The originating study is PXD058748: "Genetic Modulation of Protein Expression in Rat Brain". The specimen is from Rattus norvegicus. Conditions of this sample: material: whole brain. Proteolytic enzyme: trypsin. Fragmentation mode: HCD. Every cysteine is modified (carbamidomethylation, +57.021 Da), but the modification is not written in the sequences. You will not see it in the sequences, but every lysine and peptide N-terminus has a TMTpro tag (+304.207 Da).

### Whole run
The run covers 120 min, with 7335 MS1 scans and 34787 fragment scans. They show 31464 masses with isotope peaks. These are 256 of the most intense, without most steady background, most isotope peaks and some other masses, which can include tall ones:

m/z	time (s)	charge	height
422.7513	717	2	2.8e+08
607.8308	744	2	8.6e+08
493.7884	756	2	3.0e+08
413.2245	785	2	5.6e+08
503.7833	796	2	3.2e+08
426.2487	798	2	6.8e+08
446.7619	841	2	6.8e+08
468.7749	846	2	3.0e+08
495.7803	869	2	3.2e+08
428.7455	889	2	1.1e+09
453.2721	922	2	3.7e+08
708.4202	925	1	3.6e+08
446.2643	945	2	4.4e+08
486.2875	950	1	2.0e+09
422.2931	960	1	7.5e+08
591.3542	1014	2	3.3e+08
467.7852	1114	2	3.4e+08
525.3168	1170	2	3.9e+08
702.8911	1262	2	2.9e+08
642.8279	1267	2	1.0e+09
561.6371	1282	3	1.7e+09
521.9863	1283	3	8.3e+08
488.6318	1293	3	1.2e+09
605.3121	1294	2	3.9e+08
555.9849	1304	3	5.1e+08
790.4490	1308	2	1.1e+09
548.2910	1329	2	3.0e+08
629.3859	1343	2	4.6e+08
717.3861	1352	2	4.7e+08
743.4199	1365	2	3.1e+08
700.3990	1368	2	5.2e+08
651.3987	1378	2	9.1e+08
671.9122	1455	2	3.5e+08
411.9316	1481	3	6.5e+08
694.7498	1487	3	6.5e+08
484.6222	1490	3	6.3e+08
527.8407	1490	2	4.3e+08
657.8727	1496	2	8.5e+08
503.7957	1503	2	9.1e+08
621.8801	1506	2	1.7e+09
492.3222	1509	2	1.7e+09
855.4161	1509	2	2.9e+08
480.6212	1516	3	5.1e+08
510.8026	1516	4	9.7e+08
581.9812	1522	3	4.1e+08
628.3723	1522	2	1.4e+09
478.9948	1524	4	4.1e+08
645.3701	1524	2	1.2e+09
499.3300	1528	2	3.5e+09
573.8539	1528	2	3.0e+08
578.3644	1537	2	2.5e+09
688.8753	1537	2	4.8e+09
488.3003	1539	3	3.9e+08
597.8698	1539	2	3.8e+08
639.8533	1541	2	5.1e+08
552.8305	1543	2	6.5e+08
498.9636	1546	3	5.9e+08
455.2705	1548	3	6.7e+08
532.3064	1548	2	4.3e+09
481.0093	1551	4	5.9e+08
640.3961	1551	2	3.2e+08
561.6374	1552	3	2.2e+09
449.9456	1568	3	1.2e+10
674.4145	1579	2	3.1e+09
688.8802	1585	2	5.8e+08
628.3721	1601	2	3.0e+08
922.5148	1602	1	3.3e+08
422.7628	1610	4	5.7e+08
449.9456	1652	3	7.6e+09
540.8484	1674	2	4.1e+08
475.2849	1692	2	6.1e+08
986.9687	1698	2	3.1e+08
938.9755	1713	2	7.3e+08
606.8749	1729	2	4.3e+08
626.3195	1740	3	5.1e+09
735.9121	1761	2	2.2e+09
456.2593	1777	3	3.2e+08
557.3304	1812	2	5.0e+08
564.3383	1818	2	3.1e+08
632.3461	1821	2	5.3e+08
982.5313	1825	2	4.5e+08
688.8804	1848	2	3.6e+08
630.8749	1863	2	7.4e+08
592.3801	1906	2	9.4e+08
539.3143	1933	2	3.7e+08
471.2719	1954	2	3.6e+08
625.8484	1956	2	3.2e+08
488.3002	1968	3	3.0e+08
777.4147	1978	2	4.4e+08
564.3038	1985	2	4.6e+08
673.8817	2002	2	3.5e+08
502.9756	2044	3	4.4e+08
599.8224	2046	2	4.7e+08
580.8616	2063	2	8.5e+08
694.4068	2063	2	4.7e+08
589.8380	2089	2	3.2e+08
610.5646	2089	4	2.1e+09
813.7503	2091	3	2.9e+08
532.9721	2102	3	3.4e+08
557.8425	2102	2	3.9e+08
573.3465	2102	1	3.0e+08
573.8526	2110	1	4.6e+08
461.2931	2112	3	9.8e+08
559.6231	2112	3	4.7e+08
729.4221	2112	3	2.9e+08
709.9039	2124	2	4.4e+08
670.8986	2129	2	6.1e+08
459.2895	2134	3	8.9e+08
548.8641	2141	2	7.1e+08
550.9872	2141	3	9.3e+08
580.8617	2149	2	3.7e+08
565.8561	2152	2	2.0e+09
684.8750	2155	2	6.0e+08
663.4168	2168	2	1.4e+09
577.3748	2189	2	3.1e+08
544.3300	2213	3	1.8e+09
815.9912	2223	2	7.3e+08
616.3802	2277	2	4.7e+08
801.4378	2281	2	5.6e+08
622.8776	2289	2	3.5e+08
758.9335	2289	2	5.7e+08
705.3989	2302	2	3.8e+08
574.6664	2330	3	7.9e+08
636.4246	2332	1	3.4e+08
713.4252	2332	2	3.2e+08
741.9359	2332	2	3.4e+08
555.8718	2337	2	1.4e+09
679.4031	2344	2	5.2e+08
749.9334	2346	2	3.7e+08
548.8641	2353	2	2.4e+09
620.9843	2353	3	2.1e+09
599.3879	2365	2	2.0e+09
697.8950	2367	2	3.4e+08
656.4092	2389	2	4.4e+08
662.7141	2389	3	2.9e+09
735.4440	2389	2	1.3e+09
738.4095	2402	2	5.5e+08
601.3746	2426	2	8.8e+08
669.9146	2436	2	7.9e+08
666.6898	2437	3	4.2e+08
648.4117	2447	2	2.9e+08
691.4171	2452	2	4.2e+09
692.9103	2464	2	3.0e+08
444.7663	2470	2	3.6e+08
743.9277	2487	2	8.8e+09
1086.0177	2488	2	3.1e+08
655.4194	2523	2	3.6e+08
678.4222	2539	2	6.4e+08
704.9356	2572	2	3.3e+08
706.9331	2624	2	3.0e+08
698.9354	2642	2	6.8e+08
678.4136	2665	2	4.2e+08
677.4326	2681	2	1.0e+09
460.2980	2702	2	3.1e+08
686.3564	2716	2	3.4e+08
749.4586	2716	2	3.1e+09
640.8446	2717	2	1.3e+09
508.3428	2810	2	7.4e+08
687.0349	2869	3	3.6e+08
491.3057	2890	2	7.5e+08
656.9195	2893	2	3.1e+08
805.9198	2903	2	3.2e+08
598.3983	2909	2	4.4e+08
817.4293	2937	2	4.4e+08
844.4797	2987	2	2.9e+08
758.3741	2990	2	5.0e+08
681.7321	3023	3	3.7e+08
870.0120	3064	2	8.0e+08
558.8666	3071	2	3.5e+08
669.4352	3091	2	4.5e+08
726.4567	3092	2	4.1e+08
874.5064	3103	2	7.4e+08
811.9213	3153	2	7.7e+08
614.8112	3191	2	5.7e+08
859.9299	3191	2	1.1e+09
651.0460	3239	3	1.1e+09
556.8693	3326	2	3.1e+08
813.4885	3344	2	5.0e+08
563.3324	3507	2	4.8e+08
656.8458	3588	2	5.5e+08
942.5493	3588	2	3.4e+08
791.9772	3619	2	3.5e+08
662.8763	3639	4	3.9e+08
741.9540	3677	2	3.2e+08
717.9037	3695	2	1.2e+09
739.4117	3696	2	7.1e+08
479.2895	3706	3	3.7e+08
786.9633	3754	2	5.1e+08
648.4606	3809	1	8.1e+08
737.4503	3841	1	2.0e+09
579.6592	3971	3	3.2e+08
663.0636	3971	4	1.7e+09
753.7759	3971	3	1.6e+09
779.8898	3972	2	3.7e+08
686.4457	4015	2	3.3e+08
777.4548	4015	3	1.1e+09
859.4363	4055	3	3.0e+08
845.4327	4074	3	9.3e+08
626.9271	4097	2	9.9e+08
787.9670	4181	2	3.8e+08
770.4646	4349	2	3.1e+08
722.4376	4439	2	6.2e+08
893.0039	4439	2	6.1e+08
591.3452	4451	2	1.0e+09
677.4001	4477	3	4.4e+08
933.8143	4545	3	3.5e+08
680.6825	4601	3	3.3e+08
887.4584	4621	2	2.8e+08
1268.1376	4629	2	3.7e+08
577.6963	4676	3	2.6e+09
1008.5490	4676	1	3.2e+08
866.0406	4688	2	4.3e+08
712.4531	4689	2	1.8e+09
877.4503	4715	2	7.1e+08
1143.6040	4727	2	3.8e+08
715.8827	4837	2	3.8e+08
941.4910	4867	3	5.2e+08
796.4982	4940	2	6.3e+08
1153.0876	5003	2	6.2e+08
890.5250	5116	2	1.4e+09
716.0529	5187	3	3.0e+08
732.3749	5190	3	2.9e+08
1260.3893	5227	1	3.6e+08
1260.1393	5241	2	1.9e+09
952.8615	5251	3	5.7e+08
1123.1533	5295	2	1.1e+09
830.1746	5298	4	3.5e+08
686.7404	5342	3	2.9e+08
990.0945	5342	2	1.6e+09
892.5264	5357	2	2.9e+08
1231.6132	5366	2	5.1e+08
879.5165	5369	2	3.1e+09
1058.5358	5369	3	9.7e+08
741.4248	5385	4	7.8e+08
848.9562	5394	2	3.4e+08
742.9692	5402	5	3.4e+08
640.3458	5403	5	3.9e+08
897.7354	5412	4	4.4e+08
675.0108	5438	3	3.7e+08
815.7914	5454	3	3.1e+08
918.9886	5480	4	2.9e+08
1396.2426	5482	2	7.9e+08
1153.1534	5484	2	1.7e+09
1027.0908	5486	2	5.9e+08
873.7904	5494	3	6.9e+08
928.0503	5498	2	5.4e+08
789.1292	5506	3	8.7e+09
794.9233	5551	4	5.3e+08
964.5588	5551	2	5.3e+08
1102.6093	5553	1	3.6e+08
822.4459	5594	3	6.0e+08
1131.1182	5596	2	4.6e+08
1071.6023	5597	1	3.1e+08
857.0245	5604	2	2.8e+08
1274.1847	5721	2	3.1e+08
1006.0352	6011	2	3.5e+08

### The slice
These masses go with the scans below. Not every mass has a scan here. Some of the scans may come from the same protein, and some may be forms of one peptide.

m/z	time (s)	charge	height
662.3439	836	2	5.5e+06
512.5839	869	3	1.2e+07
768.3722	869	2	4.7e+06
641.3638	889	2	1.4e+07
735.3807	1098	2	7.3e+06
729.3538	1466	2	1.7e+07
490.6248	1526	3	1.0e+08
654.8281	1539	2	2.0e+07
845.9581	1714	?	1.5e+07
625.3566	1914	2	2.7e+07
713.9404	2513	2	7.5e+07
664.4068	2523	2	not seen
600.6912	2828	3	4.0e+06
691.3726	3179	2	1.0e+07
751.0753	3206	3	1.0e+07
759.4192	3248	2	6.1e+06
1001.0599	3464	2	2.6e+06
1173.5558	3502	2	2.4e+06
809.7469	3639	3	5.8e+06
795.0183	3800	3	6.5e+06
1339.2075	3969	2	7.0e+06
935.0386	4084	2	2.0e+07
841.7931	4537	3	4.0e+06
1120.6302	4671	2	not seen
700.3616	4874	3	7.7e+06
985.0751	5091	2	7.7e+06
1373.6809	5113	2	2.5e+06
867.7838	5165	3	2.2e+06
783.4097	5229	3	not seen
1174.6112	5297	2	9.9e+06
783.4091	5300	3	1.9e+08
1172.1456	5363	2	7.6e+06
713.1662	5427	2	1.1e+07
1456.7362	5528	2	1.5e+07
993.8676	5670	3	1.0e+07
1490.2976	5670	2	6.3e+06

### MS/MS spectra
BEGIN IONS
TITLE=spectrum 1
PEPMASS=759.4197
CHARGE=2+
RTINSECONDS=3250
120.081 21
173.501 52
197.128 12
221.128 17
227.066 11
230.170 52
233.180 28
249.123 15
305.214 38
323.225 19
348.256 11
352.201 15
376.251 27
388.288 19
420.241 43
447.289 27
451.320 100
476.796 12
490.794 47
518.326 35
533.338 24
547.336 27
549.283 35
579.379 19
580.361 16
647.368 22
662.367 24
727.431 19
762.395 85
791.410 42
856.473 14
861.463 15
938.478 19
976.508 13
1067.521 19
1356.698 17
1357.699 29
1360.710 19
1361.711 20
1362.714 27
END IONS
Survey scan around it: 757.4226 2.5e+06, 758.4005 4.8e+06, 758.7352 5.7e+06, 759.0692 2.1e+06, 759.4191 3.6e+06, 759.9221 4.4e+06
Assignments:
451.320,y1
580.361,y2
727.431,y3
856.473,y4
420.241,b1
549.283,b2
662.367,b3
791.410,b4
938.478,b5
1067.521,b6
120.081,imm(F)
305.214,cleaved tag
Proposed peptides:
1. DELEFEK 99%
Source protein: Fasciculation and elongation protein zeta-1 (Fez1, P97577) (or a close relative)
Probably co-isolated: AAAEDVNVTFEDQQK, 3+, precursor 758.40. Ions: b2 447.289, b3 518.326, y2 579.379, b4 647.368, b5 762.395, b6 861.463

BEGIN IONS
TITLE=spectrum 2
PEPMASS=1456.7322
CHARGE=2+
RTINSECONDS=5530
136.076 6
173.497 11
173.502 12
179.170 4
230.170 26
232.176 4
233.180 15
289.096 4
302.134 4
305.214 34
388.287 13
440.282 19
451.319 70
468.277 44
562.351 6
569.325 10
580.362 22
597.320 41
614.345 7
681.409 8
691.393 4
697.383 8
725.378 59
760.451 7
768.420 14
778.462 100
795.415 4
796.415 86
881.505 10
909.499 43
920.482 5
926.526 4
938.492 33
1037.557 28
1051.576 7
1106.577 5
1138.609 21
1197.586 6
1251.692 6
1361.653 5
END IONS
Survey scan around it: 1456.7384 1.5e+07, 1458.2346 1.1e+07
Assignments:
451.319,y1
580.362,y2
681.409,y3
778.462,y4
938.492,y5
1051.576,y6
1138.609,y7
1251.692,y8
468.277,b1
597.320,b2
725.378,b3
796.415,b4
909.499,b5
1037.557,b6
1197.586,b7
562.351,y2-H2O
760.451,y4-H2O
920.482,y5-H2O
440.282,a1
569.325,a2
697.383,a3
768.420,a4
881.505,a5
289.096,int QC
302.134,int TEA
136.076,imm(Y)
305.214,cleaved tag
Proposed peptides:
1. YEQAIQCYTEAISLCPTEK 99%
Source protein: Mitochondrial import receptor subunit TOM70 (Tomm70, Q75Q39)

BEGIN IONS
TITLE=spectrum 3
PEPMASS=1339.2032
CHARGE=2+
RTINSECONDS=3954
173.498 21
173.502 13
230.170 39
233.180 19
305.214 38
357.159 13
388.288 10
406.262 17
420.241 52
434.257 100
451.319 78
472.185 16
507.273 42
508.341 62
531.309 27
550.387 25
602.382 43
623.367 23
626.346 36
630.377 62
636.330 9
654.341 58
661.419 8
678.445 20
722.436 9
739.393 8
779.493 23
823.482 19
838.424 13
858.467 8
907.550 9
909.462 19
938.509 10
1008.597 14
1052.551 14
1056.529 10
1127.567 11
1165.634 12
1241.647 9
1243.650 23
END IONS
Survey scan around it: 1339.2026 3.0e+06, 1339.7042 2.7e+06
Assignments:
451.319,y1
550.387,y2
678.445,y3
779.493,y4
907.550,y5
1008.597,y6
420.241,b1
507.273,b2
654.341,b3
838.424,b5
909.462,b6
1056.529,b7
1127.567,b8
661.419,y3-NH3
636.330,b3-H2O
626.346,a3
305.214,cleaved tag
Proposed peptides:
1. DSFPSAFASGAAQQTQTQVK 99%
Source protein: Synergin gamma (Synrg, Q9JKC9)
Probably co-isolated: EPVPMQDQGQVLNDTVDGK, 2+, precursor 1339.70. Ions: y2 508.341, b2 531.309, y3 623.367, b3 630.377, y4 722.436, y5 823.482, b5 858.467, y6 938.509, y7 1052.551, y8 1165.634

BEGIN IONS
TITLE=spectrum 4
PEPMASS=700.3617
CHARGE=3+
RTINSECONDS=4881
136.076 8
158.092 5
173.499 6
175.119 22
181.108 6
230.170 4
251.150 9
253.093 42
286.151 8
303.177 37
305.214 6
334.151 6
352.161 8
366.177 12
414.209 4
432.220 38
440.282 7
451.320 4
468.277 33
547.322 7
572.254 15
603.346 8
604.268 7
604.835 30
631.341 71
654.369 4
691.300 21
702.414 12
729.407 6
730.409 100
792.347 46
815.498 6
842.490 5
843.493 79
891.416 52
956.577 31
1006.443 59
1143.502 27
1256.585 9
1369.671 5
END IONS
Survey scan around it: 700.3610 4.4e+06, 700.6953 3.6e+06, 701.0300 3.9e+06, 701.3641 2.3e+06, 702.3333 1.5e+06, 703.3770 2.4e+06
Assignments:
175.119,y1
303.177,y2
432.220,y3
604.268,y5
691.300,y6
792.347,y7
891.416,y8
1006.443,y9
1143.502,y10
572.254,y10^2
1256.585,y11
1369.671,y12
468.277,b1
631.341,b2
730.409,b3
843.493,b4
956.577,b5
547.322,b6^2
604.835,b7^2
654.369,b8^2
158.092,y1-NH3
286.151,y2-NH3
414.209,y3-H2O
440.282,a1
603.346,a2
702.414,a3
815.498,a4
251.150,int LH
253.093,int HD
352.161,int HDV
366.177,int LHD
136.076,imm(Y)
305.214,cleaved tag
Proposed peptides:
1. YYVLLHDVTSGDEQR 99%
Source protein: Trafficking protein particle complex subunit 8 (Trappc8, F1M9W9)

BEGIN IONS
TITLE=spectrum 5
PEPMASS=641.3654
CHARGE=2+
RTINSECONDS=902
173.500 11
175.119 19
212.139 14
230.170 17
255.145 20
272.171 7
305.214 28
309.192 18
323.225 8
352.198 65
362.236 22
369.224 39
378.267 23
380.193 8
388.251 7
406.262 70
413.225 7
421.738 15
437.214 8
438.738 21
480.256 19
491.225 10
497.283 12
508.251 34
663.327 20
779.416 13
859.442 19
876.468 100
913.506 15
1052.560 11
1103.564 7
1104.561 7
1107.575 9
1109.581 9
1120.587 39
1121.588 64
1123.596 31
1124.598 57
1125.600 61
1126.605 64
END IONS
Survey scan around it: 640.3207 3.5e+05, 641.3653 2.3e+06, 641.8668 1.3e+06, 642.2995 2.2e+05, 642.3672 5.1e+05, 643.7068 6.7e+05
Assignments:
175.119,y1
272.171,y2
369.224,y3
497.283,y5
779.416,y8
876.468,y9
438.738,y9^2
406.262,b1
913.506,b7
255.145,y2-NH3
352.198,y3-NH3
480.256,y5-NH3
859.442,y9-NH3
378.267,a1
380.193,int PPAN
437.214,int PPANG
508.251,int PPANGA
305.214,cleaved tag
Proposed peptides:
1. TPPANGAPPR 99%
Source protein: Proline-rich transmembrane protein 2 (Prrt2, D3ZFB6)

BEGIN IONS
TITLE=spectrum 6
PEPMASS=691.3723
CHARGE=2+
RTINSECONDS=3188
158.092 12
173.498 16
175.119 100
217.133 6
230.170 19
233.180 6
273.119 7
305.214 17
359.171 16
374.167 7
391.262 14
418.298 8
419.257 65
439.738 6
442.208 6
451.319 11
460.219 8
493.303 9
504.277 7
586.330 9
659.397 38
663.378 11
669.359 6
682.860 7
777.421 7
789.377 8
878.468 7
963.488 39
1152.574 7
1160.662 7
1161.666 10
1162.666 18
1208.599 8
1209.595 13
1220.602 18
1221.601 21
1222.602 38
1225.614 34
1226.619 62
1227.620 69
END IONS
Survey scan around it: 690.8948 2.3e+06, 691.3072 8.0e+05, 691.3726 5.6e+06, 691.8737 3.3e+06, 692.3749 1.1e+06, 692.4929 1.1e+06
Assignments:
175.119,y1
504.277,y4
663.378,b3
777.421,b4
878.468,b5
439.738,b5^2
158.092,y1-NH3
374.167,y3-NH3
789.377,y7-NH3
682.860,p-NH3^2
305.214,cleaved tag
Proposed peptides:
1. DRSNTLSER 55%
Source protein: Synergin gamma (Synrg, Q9JKC9), if the peptide is right

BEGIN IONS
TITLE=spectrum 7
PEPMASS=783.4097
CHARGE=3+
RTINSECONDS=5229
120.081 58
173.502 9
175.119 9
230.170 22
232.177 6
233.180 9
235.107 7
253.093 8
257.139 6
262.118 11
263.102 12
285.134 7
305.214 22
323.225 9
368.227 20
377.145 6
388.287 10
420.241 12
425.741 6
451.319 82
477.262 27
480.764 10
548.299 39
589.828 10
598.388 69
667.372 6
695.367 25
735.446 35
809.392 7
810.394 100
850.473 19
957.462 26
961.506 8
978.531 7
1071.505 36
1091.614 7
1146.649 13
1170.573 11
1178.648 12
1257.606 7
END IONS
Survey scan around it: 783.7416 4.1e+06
Assignments:
451.319,y1
598.388,y2
735.446,y3
368.227,y3^2
850.473,y4
425.741,y4^2
978.531,y5
1091.614,y6
1178.648,y7
589.828,y7^2
477.262,b2
548.299,b3
695.367,b4
810.394,b5
957.462,b6
1071.505,b7
1170.573,b8
1257.606,b9
961.506,y5-NH3
480.764,y5-H2O^2
667.372,a4
235.107,int FD-CO
253.093,int DH
257.139,int HF-CO
262.118,int FN
263.102,int FD
285.134,int HF
377.145,int DFN
120.081,imm(F)
305.214,cleaved tag
Proposed peptides:
1. GDAFDFNVSLQDHFK 99%
Source protein: Adaptin ear-binding coat-associated protein 1 (Necap1, P69682)

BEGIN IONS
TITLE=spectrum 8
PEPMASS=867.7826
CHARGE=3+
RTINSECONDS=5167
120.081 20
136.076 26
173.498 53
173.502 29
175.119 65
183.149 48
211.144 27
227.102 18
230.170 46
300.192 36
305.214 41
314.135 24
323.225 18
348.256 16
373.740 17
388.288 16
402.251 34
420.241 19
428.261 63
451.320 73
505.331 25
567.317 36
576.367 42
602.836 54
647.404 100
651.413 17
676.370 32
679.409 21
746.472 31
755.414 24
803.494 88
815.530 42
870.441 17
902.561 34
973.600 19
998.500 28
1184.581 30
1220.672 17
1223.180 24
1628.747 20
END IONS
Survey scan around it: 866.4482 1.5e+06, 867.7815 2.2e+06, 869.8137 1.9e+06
Assignments:
175.119,y1
755.414,y6
870.441,y7
998.500,y8
1184.581,y9
1628.747,y13
505.331,b2
576.367,b3
647.404,b4
746.472,b5
803.494,b6
902.561,b7
973.600,b8
314.135,int PES
305.214,cleaved tag
Proposed peptides:
1. SLAAVGVAPESMWQDTTQLHR 99%
Source protein: Polyamine-transporting ATPase 13A2 (Atp13a2, F1MAA4)

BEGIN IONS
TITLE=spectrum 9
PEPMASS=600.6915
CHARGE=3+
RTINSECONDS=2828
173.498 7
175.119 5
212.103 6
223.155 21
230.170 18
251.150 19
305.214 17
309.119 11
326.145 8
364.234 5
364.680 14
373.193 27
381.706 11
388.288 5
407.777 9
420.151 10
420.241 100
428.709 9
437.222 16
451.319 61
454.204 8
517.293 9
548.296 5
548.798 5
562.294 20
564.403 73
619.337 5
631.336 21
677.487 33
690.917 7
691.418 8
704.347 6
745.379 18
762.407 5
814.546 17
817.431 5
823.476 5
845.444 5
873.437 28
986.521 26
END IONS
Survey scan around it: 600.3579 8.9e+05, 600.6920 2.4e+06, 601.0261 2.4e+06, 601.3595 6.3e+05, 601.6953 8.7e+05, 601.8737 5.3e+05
Assignments:
451.319,y1
564.403,y2
677.487,y3
814.546,y4
407.777,y4^2
690.917,y9^2
420.241,b1
517.293,b2
631.336,b3
745.379,b4
873.437,b5
986.521,b6
562.294,b7^2
845.444,a5
212.103,int PN
223.155,int LH-CO
251.150,int LH
326.145,int PNN
364.234,int LHI
454.204,int PNNQ
704.347,int PNNQLH
305.214,cleaved tag
691.418,y9^2 M+1
Proposed peptides:
1. DPNNQLHIIK 99%
Source protein: Trafficking protein particle complex subunit 8 (Trappc8, F1M9W9)

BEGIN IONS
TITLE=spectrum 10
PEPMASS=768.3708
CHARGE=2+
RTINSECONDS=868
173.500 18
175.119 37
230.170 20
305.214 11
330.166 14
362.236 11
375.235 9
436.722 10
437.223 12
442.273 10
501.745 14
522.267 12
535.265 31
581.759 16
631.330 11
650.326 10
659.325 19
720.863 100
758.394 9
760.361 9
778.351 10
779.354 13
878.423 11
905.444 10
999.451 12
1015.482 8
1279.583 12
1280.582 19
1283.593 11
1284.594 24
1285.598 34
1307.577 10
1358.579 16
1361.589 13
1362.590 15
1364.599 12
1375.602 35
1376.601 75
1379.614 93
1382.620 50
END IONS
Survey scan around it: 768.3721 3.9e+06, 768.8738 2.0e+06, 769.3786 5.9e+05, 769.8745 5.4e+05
Assignments:
175.119,y1
375.235,y3
535.265,y4
778.351,y6
362.236,b1
522.267,b2
659.325,b3
758.394,b4
436.722,b5^2
631.330,a3
305.214,cleaved tag
Proposed peptides:
1. GCHVNECLSR 99%
Source protein: Prolow-density lipoprotein receptor-related protein 1 (Lrp1, G3V928)

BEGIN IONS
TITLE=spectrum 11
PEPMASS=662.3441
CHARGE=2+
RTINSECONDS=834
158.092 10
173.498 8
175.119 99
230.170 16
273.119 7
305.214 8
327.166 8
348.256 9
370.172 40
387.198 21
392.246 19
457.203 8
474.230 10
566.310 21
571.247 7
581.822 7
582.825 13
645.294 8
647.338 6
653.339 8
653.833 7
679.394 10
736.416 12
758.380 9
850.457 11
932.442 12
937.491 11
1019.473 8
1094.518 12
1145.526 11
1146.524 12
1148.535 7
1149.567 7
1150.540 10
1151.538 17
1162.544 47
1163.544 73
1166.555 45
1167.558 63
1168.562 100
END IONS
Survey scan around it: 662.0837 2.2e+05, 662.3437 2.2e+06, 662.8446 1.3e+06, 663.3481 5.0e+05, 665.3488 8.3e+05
Assignments:
175.119,y1
387.198,y3
474.230,y4
645.294,y6
758.380,y7
932.442,y9
392.246,b1
566.310,b3
679.394,b4
736.416,b5
850.457,b6
937.491,b7
1149.567,b9
158.092,y1-NH3
273.119,y2-NH3
370.172,y3-NH3
457.203,y4-NH3
571.247,y5-NH3
653.339,p-H2O^2
653.833,p-NH3^2
305.214,cleaved tag
Proposed peptides:
1. SSSLGNSPDR 99%
Source protein: Alpha-tubulin N-acetyltransferase 1 (Atat1, Q6MG11)

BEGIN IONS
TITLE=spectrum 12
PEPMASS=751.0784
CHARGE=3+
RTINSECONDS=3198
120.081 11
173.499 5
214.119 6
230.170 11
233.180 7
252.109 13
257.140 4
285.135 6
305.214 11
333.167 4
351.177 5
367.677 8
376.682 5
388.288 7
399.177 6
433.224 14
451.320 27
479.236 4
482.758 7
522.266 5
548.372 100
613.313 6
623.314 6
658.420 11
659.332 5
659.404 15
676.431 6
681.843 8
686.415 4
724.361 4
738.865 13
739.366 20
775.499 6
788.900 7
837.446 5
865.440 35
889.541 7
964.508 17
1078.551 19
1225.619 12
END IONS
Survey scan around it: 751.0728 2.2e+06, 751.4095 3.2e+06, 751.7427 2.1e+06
Assignments:
451.320,y1
548.372,y2
676.431,y3
775.499,y4
889.541,y5
522.266,b2
623.314,b3
865.440,b5
964.508,b6
1078.551,b7
1225.619,b8
681.843,b9^2
738.865,b10^2
658.420,y3-H2O
659.404,y3-NH3
837.446,a5
214.119,int VN
252.109,int HN
257.140,int FH-CO
285.135,int FH
351.177,int HNV
399.177,int NFH
479.236,int HNVQ
120.081,imm(F)
305.214,cleaved tag
739.366,b10^2 M+1
Proposed peptides:
1. GCTEIVNFHNVQPK 99%
Source protein: Interleukin-1 receptor accessory protein (Il1rap, Q63621)

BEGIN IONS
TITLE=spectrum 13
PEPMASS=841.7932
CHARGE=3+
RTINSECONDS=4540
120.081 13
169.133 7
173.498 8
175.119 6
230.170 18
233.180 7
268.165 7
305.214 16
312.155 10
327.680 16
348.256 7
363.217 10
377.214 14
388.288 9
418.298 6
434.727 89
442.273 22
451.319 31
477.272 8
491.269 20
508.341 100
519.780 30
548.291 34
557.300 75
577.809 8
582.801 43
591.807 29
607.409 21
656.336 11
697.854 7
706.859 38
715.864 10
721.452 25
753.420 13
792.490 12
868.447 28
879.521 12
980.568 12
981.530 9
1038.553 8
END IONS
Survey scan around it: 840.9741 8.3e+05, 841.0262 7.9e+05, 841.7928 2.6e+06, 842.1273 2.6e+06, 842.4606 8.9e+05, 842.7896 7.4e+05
Assignments:
451.319,y1
508.341,y2
607.409,y3
721.452,y4
792.490,y5
879.521,y6
980.568,y7
442.273,b1
557.300,b2
327.680,b3^2
753.420,b4
377.214,b4^2
868.447,b5
434.727,b5^2
981.530,b6
491.269,b6^2
1038.553,b7
519.780,b7^2
548.291,b8^2
591.807,b9^2
715.864,b11^2
582.801,b9-H2O^2
656.336,b10-H2O^2
706.859,b11-H2O^2
312.155,int DPV
120.081,imm(F)
305.214,cleaved tag
Proposed peptides:
1. HDPVDLGGSFTLTSANVGK 99%
Source protein: PH domain leucine-rich repeat protein phosphatase 1 (Phlpp1, Q9WTR8)

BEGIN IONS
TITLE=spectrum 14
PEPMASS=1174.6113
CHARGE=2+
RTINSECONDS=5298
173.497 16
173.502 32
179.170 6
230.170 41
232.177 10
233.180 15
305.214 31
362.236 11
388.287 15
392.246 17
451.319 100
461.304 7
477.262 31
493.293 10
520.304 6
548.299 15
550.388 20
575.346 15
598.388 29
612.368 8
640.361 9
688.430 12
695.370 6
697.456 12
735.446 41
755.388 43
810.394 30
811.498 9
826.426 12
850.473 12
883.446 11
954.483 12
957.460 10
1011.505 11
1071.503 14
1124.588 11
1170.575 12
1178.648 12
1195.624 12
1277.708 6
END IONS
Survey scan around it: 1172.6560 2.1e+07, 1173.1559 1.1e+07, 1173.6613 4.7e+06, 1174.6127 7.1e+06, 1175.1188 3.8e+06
The same neutral mass as scan 7, at another charge. The peaks in common include scan 7's b6, b7, b8, y1, y2, y3, y4 and y7.
Assignments:
451.319,y1
598.388,y2
735.446,y3
850.473,y4
1178.648,y7
1277.708,y8
362.236,b1
477.262,b2
548.299,b3
695.370,b4
810.394,b5
957.460,b6
1071.503,b7
1170.575,b8
520.304,a3
305.214,cleaved tag
Proposed peptides:
1. GDAFDFNVSLQDHFK 99%
Source protein: Adaptin ear-binding coat-associated protein 1 (Necap1, P69682)

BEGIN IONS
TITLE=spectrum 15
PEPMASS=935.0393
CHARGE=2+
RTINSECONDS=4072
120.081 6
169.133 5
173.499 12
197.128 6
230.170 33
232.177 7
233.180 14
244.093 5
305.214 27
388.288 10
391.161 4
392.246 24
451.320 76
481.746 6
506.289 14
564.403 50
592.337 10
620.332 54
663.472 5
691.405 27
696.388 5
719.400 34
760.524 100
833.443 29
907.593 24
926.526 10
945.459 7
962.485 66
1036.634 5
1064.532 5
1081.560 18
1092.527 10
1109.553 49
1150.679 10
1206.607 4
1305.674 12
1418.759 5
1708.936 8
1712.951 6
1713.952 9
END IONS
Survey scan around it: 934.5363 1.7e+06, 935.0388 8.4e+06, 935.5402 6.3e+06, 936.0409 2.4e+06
Assignments:
451.320,y1
564.403,y2
663.472,y3
760.524,y4
907.593,y5
1036.634,y6
1150.679,y7
392.246,b1
506.289,b2
620.332,b3
719.400,b4
833.443,b5
962.485,b6
1109.553,b7
1206.607,b8
1305.674,b9
1418.759,b10
945.459,b6-NH3
1092.527,b7-NH3
592.337,a3
691.405,a4
1081.560,a7
926.526,p-NH3^2
169.133,int PV-CO
197.128,int PV
244.093,int NE
391.161,int NEF
120.081,imm(F)
305.214,cleaved tag
Proposed peptides:
1. SNNVNEFPVLK 99%
Source protein: Exportin-2 (Cse1l, A0ABK0L107)

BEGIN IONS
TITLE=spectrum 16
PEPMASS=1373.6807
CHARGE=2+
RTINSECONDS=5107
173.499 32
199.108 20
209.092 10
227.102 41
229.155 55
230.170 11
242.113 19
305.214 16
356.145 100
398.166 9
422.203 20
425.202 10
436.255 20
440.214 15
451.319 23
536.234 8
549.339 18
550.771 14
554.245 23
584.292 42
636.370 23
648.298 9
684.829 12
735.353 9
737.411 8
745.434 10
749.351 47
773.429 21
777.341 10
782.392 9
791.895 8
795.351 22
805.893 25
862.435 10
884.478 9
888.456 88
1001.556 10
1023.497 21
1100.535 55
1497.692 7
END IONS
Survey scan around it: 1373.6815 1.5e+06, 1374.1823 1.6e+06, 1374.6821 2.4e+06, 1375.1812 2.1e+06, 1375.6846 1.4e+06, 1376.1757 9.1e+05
Assignments:
229.155,y2
584.292,y5
782.392,y7
1023.497,y10
436.255,b1
549.339,b2
636.370,b3
773.429,b4
888.456,b5
1100.535,b7
1497.692,b11
749.351,b11^2
805.893,b12^2
862.435,b13^2
745.434,a4
199.108,int PT
209.092,int PE-H2O
227.102,int PE
242.113,int PGS
356.145,int PEE
398.166,int PNGE
425.202,int PTPE
440.214,int PGSPT
554.245,int PTPEE
305.214,cleaved tag
Proposed peptides:
1. MLSHDPDPNGELLPGSPTPEEPI 99%
Source protein: Monocarboxylate transporter 8 (SLC16A2, Q8K1P8)

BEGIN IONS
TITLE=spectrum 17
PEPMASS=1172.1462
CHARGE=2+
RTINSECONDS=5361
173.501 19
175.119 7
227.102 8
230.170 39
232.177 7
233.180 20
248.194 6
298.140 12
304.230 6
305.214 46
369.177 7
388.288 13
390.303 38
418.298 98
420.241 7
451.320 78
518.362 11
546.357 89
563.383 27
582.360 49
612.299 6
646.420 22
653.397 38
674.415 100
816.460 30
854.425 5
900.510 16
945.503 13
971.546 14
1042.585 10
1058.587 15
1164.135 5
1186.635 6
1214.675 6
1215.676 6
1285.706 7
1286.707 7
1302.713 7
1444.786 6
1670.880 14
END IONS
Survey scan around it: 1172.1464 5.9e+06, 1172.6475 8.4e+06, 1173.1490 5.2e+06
Assignments:
451.320,y1
582.360,y2
653.397,y3
816.460,y4
945.503,y5
1058.587,y6
1214.675,y8
418.298,b1
546.357,b2
674.415,b3
900.510,b5
971.546,b6
1042.585,b7
1186.635,b9
1285.706,b10
390.303,a1
518.362,a2
646.420,a3
227.102,int PE
298.140,int PEA
369.177,int PEAA
305.214,cleaved tag
1215.676,y8 M+1
1286.707,b10 M+1
Proposed peptides:
1. LQQPEAASGVLEYAMK 99%
Source protein: Serine/threonine-protein kinase mTOR (Mtor, P42346)

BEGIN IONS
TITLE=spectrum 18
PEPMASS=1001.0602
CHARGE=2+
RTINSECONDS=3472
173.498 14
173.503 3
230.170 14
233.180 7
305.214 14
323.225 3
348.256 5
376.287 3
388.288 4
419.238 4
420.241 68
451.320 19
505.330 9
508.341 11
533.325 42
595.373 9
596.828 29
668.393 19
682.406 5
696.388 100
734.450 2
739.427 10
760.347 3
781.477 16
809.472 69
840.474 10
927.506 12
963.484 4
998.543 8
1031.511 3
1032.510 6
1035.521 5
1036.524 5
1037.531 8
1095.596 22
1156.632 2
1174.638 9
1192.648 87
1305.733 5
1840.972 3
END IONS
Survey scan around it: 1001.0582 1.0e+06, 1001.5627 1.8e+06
Assignments:
451.320,y1
508.341,y2
595.373,y3
682.406,y4
739.427,y5
840.474,y6
927.506,y7
998.543,y8
1095.596,y9
1192.648,y10
596.828,y10^2
1305.733,y11
420.241,b1
533.325,b2
696.388,b3
809.472,b4
1174.638,y10-H2O
505.330,a2
668.393,a3
781.477,a4
305.214,cleaved tag
Proposed peptides:
1. DIYLPPASTGSSGK 99%
Source protein: Zinc finger (CCCH type), RNA binding motif and serine/arginine rich 1 (Zrsr2-ps1, Q5RK33)

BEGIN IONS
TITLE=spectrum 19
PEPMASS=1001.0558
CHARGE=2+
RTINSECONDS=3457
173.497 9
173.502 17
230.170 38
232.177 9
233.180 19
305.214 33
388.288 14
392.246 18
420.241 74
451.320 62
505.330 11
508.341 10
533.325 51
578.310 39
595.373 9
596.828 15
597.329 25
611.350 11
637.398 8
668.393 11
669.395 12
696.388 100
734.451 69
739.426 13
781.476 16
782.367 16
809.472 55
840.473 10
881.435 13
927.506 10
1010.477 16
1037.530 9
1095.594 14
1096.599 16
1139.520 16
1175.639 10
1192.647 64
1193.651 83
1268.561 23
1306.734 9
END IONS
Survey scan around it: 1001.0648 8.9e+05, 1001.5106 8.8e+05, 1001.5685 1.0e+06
The same precursor as scan 18 and at about the same time. Recurring here: that scan's y2, y3, y5, y6, y7, y9, y10 and y10^2.
Assignments:
451.320,y1
508.341,y2
595.373,y3
739.426,y5
840.473,y6
927.506,y7
1095.594,y9
1192.647,y10
596.828,y10^2
420.241,b1
533.325,b2
696.388,b3
809.472,b4
392.246,a1
505.330,a2
668.393,a3
781.476,a4
305.214,cleaved tag
1096.599,y9 M+1
1193.651,y10 M+1
Proposed peptides:
1. DIYLPPASTGSSGK 99%
Source protein: Zinc finger (CCCH type), RNA binding motif and serine/arginine rich 1 (Zrsr2-ps1, Q5RK33)

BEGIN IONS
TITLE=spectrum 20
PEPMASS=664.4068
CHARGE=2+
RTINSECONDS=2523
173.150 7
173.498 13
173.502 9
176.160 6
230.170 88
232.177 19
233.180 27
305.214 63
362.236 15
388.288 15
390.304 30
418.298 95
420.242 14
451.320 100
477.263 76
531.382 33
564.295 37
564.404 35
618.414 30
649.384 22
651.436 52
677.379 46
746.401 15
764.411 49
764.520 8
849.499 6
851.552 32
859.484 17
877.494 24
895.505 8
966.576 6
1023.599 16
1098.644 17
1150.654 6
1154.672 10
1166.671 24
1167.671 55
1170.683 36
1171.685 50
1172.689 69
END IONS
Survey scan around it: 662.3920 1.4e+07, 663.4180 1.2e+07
Assignments:
451.320,y1
564.404,y2
651.436,y3
764.520,y4
851.552,y5
966.576,y6
362.236,b1
477.263,b2
564.295,b3
677.379,b4
764.411,b5
877.494,b6
746.401,b5-H2O
859.484,b6-H2O
649.384,a4
849.499,a6
305.214,cleaved tag
Proposed peptides:
1. GDSLSLK 99%
Source protein: Double-stranded RNA-specific adenosine deaminase (Adar, P55266)

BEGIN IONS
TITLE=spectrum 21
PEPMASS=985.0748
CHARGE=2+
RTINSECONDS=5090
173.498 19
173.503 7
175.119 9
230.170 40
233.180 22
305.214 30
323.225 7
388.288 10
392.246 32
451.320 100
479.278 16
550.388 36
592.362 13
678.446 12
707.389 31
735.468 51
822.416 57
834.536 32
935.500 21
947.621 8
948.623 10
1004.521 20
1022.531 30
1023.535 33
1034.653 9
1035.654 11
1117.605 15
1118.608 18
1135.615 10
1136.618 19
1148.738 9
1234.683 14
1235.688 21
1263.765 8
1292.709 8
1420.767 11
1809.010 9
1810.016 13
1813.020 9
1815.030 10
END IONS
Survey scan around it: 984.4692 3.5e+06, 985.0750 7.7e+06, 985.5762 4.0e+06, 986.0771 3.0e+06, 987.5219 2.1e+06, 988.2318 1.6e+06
Assignments:
451.320,y1
550.388,y2
678.446,y3
735.468,y4
834.536,y5
947.621,y6
1034.653,y7
392.246,b1
479.278,b2
592.362,b3
707.389,b4
822.416,b5
935.500,b6
1022.531,b7
1135.615,b8
1234.683,b9
1004.521,b7-H2O
1117.605,b8-H2O
305.214,cleaved tag
1023.535,b7 M+1
1035.654,y7 M+1
1118.608,b8-H2O M+1
1235.688,b9 M+1
Proposed peptides:
1. SSLDDLSIVGQVK 99%
Source protein: Monoacylglycerol lipase ABHD6 (Abhd6, Q5XI64)

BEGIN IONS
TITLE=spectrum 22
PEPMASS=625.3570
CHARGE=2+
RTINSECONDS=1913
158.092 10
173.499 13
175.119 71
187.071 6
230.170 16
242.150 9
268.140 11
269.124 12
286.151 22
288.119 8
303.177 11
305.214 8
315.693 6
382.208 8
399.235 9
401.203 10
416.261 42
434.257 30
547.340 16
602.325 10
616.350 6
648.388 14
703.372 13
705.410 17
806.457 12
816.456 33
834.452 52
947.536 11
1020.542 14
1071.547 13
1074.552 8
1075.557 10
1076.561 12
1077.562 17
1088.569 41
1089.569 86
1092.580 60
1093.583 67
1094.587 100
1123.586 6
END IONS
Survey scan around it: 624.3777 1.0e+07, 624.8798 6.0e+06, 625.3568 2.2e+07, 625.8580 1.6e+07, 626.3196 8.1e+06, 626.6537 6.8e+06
Assignments:
175.119,y1
303.177,y2
416.261,y3
602.325,y5
703.372,y6
816.456,y7
434.257,b1
547.340,b2
648.388,b3
705.410,b4
834.452,b5
947.536,b6
158.092,y1-NH3
286.151,y2-NH3
399.235,y3-NH3
806.457,a5
616.350,p-H2O^2
288.119,int TGE
401.203,int LTGE
305.214,cleaved tag
Proposed peptides:
1. ELTGELQR 99%
Source protein: E3 ubiquitin-protein ligase TRIM32 (Trim32, Q66H79)

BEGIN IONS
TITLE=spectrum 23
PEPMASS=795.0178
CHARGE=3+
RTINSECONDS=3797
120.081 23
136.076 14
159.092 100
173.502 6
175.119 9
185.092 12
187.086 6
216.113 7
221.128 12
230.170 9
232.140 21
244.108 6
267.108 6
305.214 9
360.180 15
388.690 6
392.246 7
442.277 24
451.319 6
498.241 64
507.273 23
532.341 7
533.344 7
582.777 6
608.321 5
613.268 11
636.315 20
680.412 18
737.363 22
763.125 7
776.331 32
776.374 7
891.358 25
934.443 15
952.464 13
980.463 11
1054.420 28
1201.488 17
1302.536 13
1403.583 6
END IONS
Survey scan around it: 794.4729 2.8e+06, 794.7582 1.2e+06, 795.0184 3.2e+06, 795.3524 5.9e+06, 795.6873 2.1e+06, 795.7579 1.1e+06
Assignments:
175.119,y1
232.140,y2
498.241,y4
613.268,y5
776.331,y6
891.358,y7
1054.420,y8
1201.488,y9
1302.536,y10
1403.583,y11
392.246,b1
507.273,b2
636.315,b3
737.363,b4
980.463,b6
776.374,b5-H2O
608.321,a3
952.464,a6
216.113,int GW-CO
244.108,int GW
267.108,int HE
120.081,imm(F)
136.076,imm(Y)
159.092,imm(W)
305.214,cleaved tag
Proposed peptides:
1. SDETGWTTFYDYDHEGR 99%
Source protein: Teneurin-2 (Tenm2, Q9R1K2)

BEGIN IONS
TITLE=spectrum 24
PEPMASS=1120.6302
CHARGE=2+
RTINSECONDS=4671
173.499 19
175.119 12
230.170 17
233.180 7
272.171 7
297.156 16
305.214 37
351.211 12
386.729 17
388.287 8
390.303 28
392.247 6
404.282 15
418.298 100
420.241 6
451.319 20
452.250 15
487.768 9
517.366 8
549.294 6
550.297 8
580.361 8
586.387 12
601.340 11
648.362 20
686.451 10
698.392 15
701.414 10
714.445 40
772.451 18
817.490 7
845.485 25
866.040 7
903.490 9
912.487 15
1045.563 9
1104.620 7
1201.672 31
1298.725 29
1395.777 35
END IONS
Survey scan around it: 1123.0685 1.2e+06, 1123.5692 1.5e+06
Assignments:
451.319,y1
580.361,y2
1104.620,y7
1201.672,y8
601.340,y8^2
1298.725,y9
1395.777,y10
698.392,y10^2
418.298,b1
586.387,b3
714.445,b4
845.485,b5
390.303,a1
686.451,a4
817.490,a5
297.156,int PAQ
305.214,cleaved tag
Proposed peptides:
1. LPAQMPPPPLEANEK 99%
Source protein: Ubiquitin carboxyl-terminal hydrolase 8 (Usp8, D3ZN39)

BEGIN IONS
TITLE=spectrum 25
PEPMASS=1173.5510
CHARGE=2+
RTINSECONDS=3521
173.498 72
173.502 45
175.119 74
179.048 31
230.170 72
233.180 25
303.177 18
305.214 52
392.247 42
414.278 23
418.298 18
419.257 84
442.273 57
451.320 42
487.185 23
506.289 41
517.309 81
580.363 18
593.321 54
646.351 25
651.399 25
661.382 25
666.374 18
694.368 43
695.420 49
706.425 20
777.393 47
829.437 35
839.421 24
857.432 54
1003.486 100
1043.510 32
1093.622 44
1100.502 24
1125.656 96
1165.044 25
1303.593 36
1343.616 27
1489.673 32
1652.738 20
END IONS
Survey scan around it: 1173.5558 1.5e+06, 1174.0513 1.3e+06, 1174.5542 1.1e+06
Assignments:
175.119,y1
303.177,y2
517.309,y4
646.351,y5
777.393,y6
1003.486,y8
1303.593,y11
1489.673,y12
1652.738,y13
419.257,b1
506.289,b2
593.321,b3
694.368,b4
857.432,b5
1043.510,b6
1343.616,b9
1100.502,y9-NH3
839.421,b5-H2O
666.374,a4
829.437,a5
1165.044,p-NH3^2
487.185,int PEME
305.214,cleaved tag
Proposed peptides:
1. NSSTYWEGNPEMETLQR 99%
Source protein: threonine--tRNA ligase (Tars3, A0A8I6AAW1)

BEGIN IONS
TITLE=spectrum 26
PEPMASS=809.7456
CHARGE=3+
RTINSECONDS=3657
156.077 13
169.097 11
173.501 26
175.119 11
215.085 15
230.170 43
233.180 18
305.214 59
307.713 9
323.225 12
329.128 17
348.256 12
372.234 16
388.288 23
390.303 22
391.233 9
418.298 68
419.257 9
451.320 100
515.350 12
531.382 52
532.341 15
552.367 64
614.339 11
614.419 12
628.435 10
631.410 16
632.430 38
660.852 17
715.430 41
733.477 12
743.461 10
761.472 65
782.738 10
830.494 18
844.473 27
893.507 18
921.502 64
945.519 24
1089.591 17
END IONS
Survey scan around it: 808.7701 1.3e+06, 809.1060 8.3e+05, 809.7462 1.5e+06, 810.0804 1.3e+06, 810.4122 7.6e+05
Assignments:
451.320,y1
552.367,y2
715.430,y3
844.473,y4
945.519,y5
418.298,b1
531.382,b2
632.430,b3
761.472,b4
921.502,b5
1089.591,b7
614.419,b3-H2O
743.461,b4-H2O
390.303,a1
733.477,a4
893.507,a5
169.097,int PA
329.128,int CPA
305.214,cleaved tag
Proposed peptides:
1. LLTECPAMM[+15.9949]DTEYTK 45%
2. LLTECPAM[+15.9949]MDTEYTK 40%
Localization is not certain.
Source protein: Exportin-2 (Cse1l, A0ABK0L107)

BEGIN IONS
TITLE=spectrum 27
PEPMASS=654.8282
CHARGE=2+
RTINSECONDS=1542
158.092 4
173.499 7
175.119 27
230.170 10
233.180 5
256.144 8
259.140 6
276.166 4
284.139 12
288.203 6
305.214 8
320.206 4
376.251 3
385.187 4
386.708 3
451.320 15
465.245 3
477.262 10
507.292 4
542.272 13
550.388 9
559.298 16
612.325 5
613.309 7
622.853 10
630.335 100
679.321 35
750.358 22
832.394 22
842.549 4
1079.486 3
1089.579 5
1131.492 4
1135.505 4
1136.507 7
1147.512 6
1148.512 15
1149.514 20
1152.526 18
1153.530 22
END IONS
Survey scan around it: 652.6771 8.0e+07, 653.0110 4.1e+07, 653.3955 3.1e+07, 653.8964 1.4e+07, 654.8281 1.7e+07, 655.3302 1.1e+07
Assignments:
175.119,y1
276.166,y2
559.298,y4
630.335,y5
832.394,y7
477.262,b2
679.321,b4
750.358,b5
158.092,y1-NH3
259.140,y2-NH3
542.272,y4-NH3
612.325,y5-H2O
613.309,y5-NH3
256.144,int PW-CO
284.139,int PW
385.187,int PWT
305.214,cleaved tag
Proposed peptides:
1. GDSDAPWTR 99%
Source protein: Huntingtin-associated protein 1 (Hap1, P54256)

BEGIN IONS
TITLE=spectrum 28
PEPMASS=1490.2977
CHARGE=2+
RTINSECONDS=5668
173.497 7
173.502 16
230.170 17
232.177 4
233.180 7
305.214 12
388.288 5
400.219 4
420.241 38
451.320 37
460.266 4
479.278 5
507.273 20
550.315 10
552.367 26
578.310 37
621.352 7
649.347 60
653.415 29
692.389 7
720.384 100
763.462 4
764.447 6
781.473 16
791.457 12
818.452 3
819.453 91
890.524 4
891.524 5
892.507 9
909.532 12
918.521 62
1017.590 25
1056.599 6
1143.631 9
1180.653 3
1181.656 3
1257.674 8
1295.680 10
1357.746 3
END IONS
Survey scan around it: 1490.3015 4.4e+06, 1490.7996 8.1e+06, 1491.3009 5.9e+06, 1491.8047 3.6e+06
Assignments:
451.320,y1
552.367,y2
653.415,y3
781.473,y4
909.532,y5
1056.599,y6
1143.631,y7
1257.674,y8
420.241,b1
507.273,b2
578.310,b3
649.347,b4
720.384,b5
819.453,b6
918.521,b7
1017.590,b8
1180.653,b9
1295.680,b10
763.462,y4-H2O
764.447,y4-NH3
891.524,y5-H2O
892.507,y5-NH3
479.278,a2
550.315,a3
621.352,a4
692.389,a5
791.457,a6
890.524,a7
305.214,cleaved tag
1181.656,b9 M+1
Proposed peptides:
1. DSAAAVVVYDITNVNSFQQTTK 99%
Source protein: Ras-related protein Rab-6A (Rab6a, A6I6Q2)

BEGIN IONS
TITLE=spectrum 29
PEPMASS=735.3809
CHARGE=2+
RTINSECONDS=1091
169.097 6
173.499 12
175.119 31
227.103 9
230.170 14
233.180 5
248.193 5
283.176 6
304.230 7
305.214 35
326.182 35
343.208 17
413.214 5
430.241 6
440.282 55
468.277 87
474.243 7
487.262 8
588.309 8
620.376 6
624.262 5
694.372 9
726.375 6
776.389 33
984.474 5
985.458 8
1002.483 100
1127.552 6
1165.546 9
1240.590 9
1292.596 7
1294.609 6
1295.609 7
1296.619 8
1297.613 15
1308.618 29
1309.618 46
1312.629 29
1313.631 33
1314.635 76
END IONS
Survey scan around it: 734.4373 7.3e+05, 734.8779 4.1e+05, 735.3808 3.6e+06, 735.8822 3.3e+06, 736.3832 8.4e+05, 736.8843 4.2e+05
Assignments:
175.119,y1
343.208,y3
430.241,y4
487.262,y5
588.309,y6
776.389,y8
1002.483,y10
468.277,b1
694.372,b3
1127.552,b8
326.182,y3-NH3
413.214,y4-NH3
984.474,y10-H2O
985.458,y10-NH3
440.282,a1
726.375,p-H2O^2
169.097,int PA
227.103,int PE
305.214,cleaved tag
Proposed peptides:
1. YPESTTGSPAR 99%
Source protein: Voltage-gated potassium channel subunit beta-2 (Kcnab2, P62483)

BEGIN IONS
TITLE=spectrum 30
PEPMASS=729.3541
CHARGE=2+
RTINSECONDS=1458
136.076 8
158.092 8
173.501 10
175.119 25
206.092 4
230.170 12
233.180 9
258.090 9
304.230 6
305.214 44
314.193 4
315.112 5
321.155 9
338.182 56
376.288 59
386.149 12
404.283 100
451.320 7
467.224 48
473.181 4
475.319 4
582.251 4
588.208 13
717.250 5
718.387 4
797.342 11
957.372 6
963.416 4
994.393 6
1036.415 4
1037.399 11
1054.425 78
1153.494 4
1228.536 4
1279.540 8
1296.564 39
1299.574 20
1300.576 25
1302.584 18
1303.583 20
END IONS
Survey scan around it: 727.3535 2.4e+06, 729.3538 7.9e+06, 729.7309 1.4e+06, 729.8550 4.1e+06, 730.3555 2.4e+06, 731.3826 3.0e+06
Assignments:
175.119,y1
338.182,y2
467.224,y3
582.251,y4
797.342,y7
957.372,y8
1054.425,y9
404.283,b1
718.387,b4
158.092,y1-NH3
321.155,y2-NH3
1036.415,y9-H2O
1037.399,y9-NH3
376.288,a1
258.090,int PC
315.112,int PCG
386.149,int PCGA
473.181,int PCGAS
588.208,int PCGASD
136.076,imm(Y)
305.214,cleaved tag
Proposed peptides:
1. VPCGASDEYR 99%
Source protein: AP-3 complex subunit beta (Ap3b2, A0ABK0LE23)

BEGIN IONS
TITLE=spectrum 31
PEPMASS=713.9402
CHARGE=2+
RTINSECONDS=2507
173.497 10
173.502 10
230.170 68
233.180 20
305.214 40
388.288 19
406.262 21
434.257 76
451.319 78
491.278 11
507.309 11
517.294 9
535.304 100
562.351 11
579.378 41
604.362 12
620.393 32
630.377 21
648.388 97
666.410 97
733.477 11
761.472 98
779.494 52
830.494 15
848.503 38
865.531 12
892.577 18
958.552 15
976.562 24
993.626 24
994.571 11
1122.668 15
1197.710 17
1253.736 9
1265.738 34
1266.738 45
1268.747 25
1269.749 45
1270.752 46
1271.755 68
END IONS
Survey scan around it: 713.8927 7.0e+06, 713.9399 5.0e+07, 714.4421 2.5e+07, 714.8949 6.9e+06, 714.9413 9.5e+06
Assignments:
451.319,y1
579.378,y2
666.410,y3
779.494,y4
892.577,y5
993.626,y6
434.257,b1
535.304,b2
648.388,b3
761.472,b4
848.503,b5
976.562,b6
562.351,y2-NH3
517.294,b2-H2O
630.377,b3-H2O
830.494,b5-H2O
958.552,b6-H2O
406.262,a1
507.309,a2
620.393,a3
733.477,a4
305.214,cleaved tag
Proposed peptides:
1. ETILSQK 99%
Source protein: Neuronal pentraxin-1 (Nptx1, P47971)

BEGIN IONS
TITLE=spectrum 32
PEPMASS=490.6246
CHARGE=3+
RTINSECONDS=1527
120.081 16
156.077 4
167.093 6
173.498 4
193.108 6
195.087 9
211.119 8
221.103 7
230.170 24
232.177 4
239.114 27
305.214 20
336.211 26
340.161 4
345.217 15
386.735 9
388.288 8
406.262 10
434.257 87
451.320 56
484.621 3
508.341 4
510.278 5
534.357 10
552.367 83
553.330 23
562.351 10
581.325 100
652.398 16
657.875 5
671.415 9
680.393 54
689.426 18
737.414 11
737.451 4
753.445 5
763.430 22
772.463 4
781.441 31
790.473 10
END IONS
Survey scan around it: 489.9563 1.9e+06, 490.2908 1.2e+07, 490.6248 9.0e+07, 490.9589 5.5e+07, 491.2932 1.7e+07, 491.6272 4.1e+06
Assignments:
451.320,y1
552.367,y2
689.426,y3
345.217,y3^2
790.473,y4
434.257,b1
581.325,b2
680.393,b3
781.441,b4
510.278,b6^2
534.357,y2-H2O
671.415,y3-H2O
336.211,y3-H2O^2
772.463,y4-H2O
386.735,y4-H2O^2
763.430,b4-H2O
406.262,a1
553.330,a2
652.398,a3
753.445,a4
484.621,p-H2O^3
211.119,int TH-CO
221.103,int TH-H2O
239.114,int TH
340.161,int THT
120.081,imm(F)
305.214,cleaved tag
Proposed peptides:
1. EFVTHTK 99%
Source protein: Cytosol aminopeptidase (Lap3, Q68FS4)

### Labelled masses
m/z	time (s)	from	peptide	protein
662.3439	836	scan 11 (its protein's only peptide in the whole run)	SSSLGNSPDR	Atat1 (rests on one peptide)
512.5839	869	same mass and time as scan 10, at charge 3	GCHVNECLSR	Lrp1
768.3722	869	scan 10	GCHVNECLSR	Lrp1
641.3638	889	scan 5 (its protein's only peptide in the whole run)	TPPANGAPPR	Prrt2 (rests on one peptide)
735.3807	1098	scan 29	YPESTTGSPAR	Kcnab2
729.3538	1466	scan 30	VPCGASDEYR	Ap3b2
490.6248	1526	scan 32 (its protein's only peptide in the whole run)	EFVTHTK	Lap3 (rests on one peptide)
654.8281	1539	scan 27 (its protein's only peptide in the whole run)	GDSDAPWTR	Hap1 (rests on one peptide)
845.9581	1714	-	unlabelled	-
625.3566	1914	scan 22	ELTGELQR	Trim32
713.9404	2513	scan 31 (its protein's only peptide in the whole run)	ETILSQK	Nptx1 (rests on one peptide)
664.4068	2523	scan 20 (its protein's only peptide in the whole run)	GDSLSLK	Adar (rests on one peptide)
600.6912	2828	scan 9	DPNNQLHIIK	Trappc8
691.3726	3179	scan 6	DRSNTLSER (uncertain)	Synrg, if the peptide is right
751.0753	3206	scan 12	GCTEIVNFHNVQPK	Il1rap
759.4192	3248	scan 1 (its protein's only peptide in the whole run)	DELEFEK	Fez1 (or a close relative) (rests on one peptide)
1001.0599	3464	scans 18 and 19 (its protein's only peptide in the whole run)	DIYLPPASTGSSGK	Zrsr2-ps1 (rests on one peptide)
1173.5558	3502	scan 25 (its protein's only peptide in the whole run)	NSSTYWEGNPEMETLQR	Tars3 (rests on one peptide)
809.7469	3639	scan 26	LLTECPAMM[+15.9949]DTEYTK (site uncertain)	Cse1l
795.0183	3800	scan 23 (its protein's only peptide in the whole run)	SDETGWTTFYDYDHEGR	Tenm2 (rests on one peptide)
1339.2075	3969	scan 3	DSFPSAFASGAAQQTQTQVK	Synrg
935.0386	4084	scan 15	SNNVNEFPVLK	Cse1l
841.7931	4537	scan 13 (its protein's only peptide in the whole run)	HDPVDLGGSFTLTSANVGK	Phlpp1 (rests on one peptide)
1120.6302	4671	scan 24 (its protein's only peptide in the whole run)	LPAQMPPPPLEANEK	Usp8 (rests on one peptide)
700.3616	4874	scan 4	YYVLLHDVTSGDEQR	Trappc8
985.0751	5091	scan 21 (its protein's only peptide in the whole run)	SSLDDLSIVGQVK	Abhd6 (rests on one peptide)
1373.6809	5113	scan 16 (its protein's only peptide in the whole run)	MLSHDPDPNGELLPGSPTPEEPI	SLC16A2 (rests on one peptide)
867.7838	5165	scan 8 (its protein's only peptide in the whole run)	SLAAVGVAPESMWQDTTQLHR	Atp13a2 (rests on one peptide)
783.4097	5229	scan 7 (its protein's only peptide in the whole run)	GDAFDFNVSLQDHFK	Necap1 (rests on one peptide)
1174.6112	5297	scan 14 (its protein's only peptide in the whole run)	GDAFDFNVSLQDHFK	Necap1 (rests on one peptide)
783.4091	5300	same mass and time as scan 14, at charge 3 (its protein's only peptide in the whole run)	GDAFDFNVSLQDHFK	Necap1 (rests on one peptide)
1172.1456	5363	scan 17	LQQPEAASGVLEYAMK	Mtor
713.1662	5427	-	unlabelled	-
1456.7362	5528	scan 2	YEQAIQCYTEAISLCPTEK	Tomm70
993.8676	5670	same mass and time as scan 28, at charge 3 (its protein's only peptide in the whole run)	DSAAAVVVYDITNVNSFQQTTK	Rab6a (rests on one peptide)
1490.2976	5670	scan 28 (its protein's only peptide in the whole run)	DSAAAVVVYDITNVNSFQQTTK	Rab6a (rests on one peptide)

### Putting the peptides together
- Scans 4 and 9: 2 peptides of Trafficking protein particle complex subunit 8 (Trappc8, F1M9W9). These scans cover residues 57-66 and 192-206 of its 1440 residues.
- Scans 15 and 26: 2 peptides of Exportin-2 (Cse1l, A0ABK0L107). These scans cover residues 471-481 and 849-863 of its 978 residues.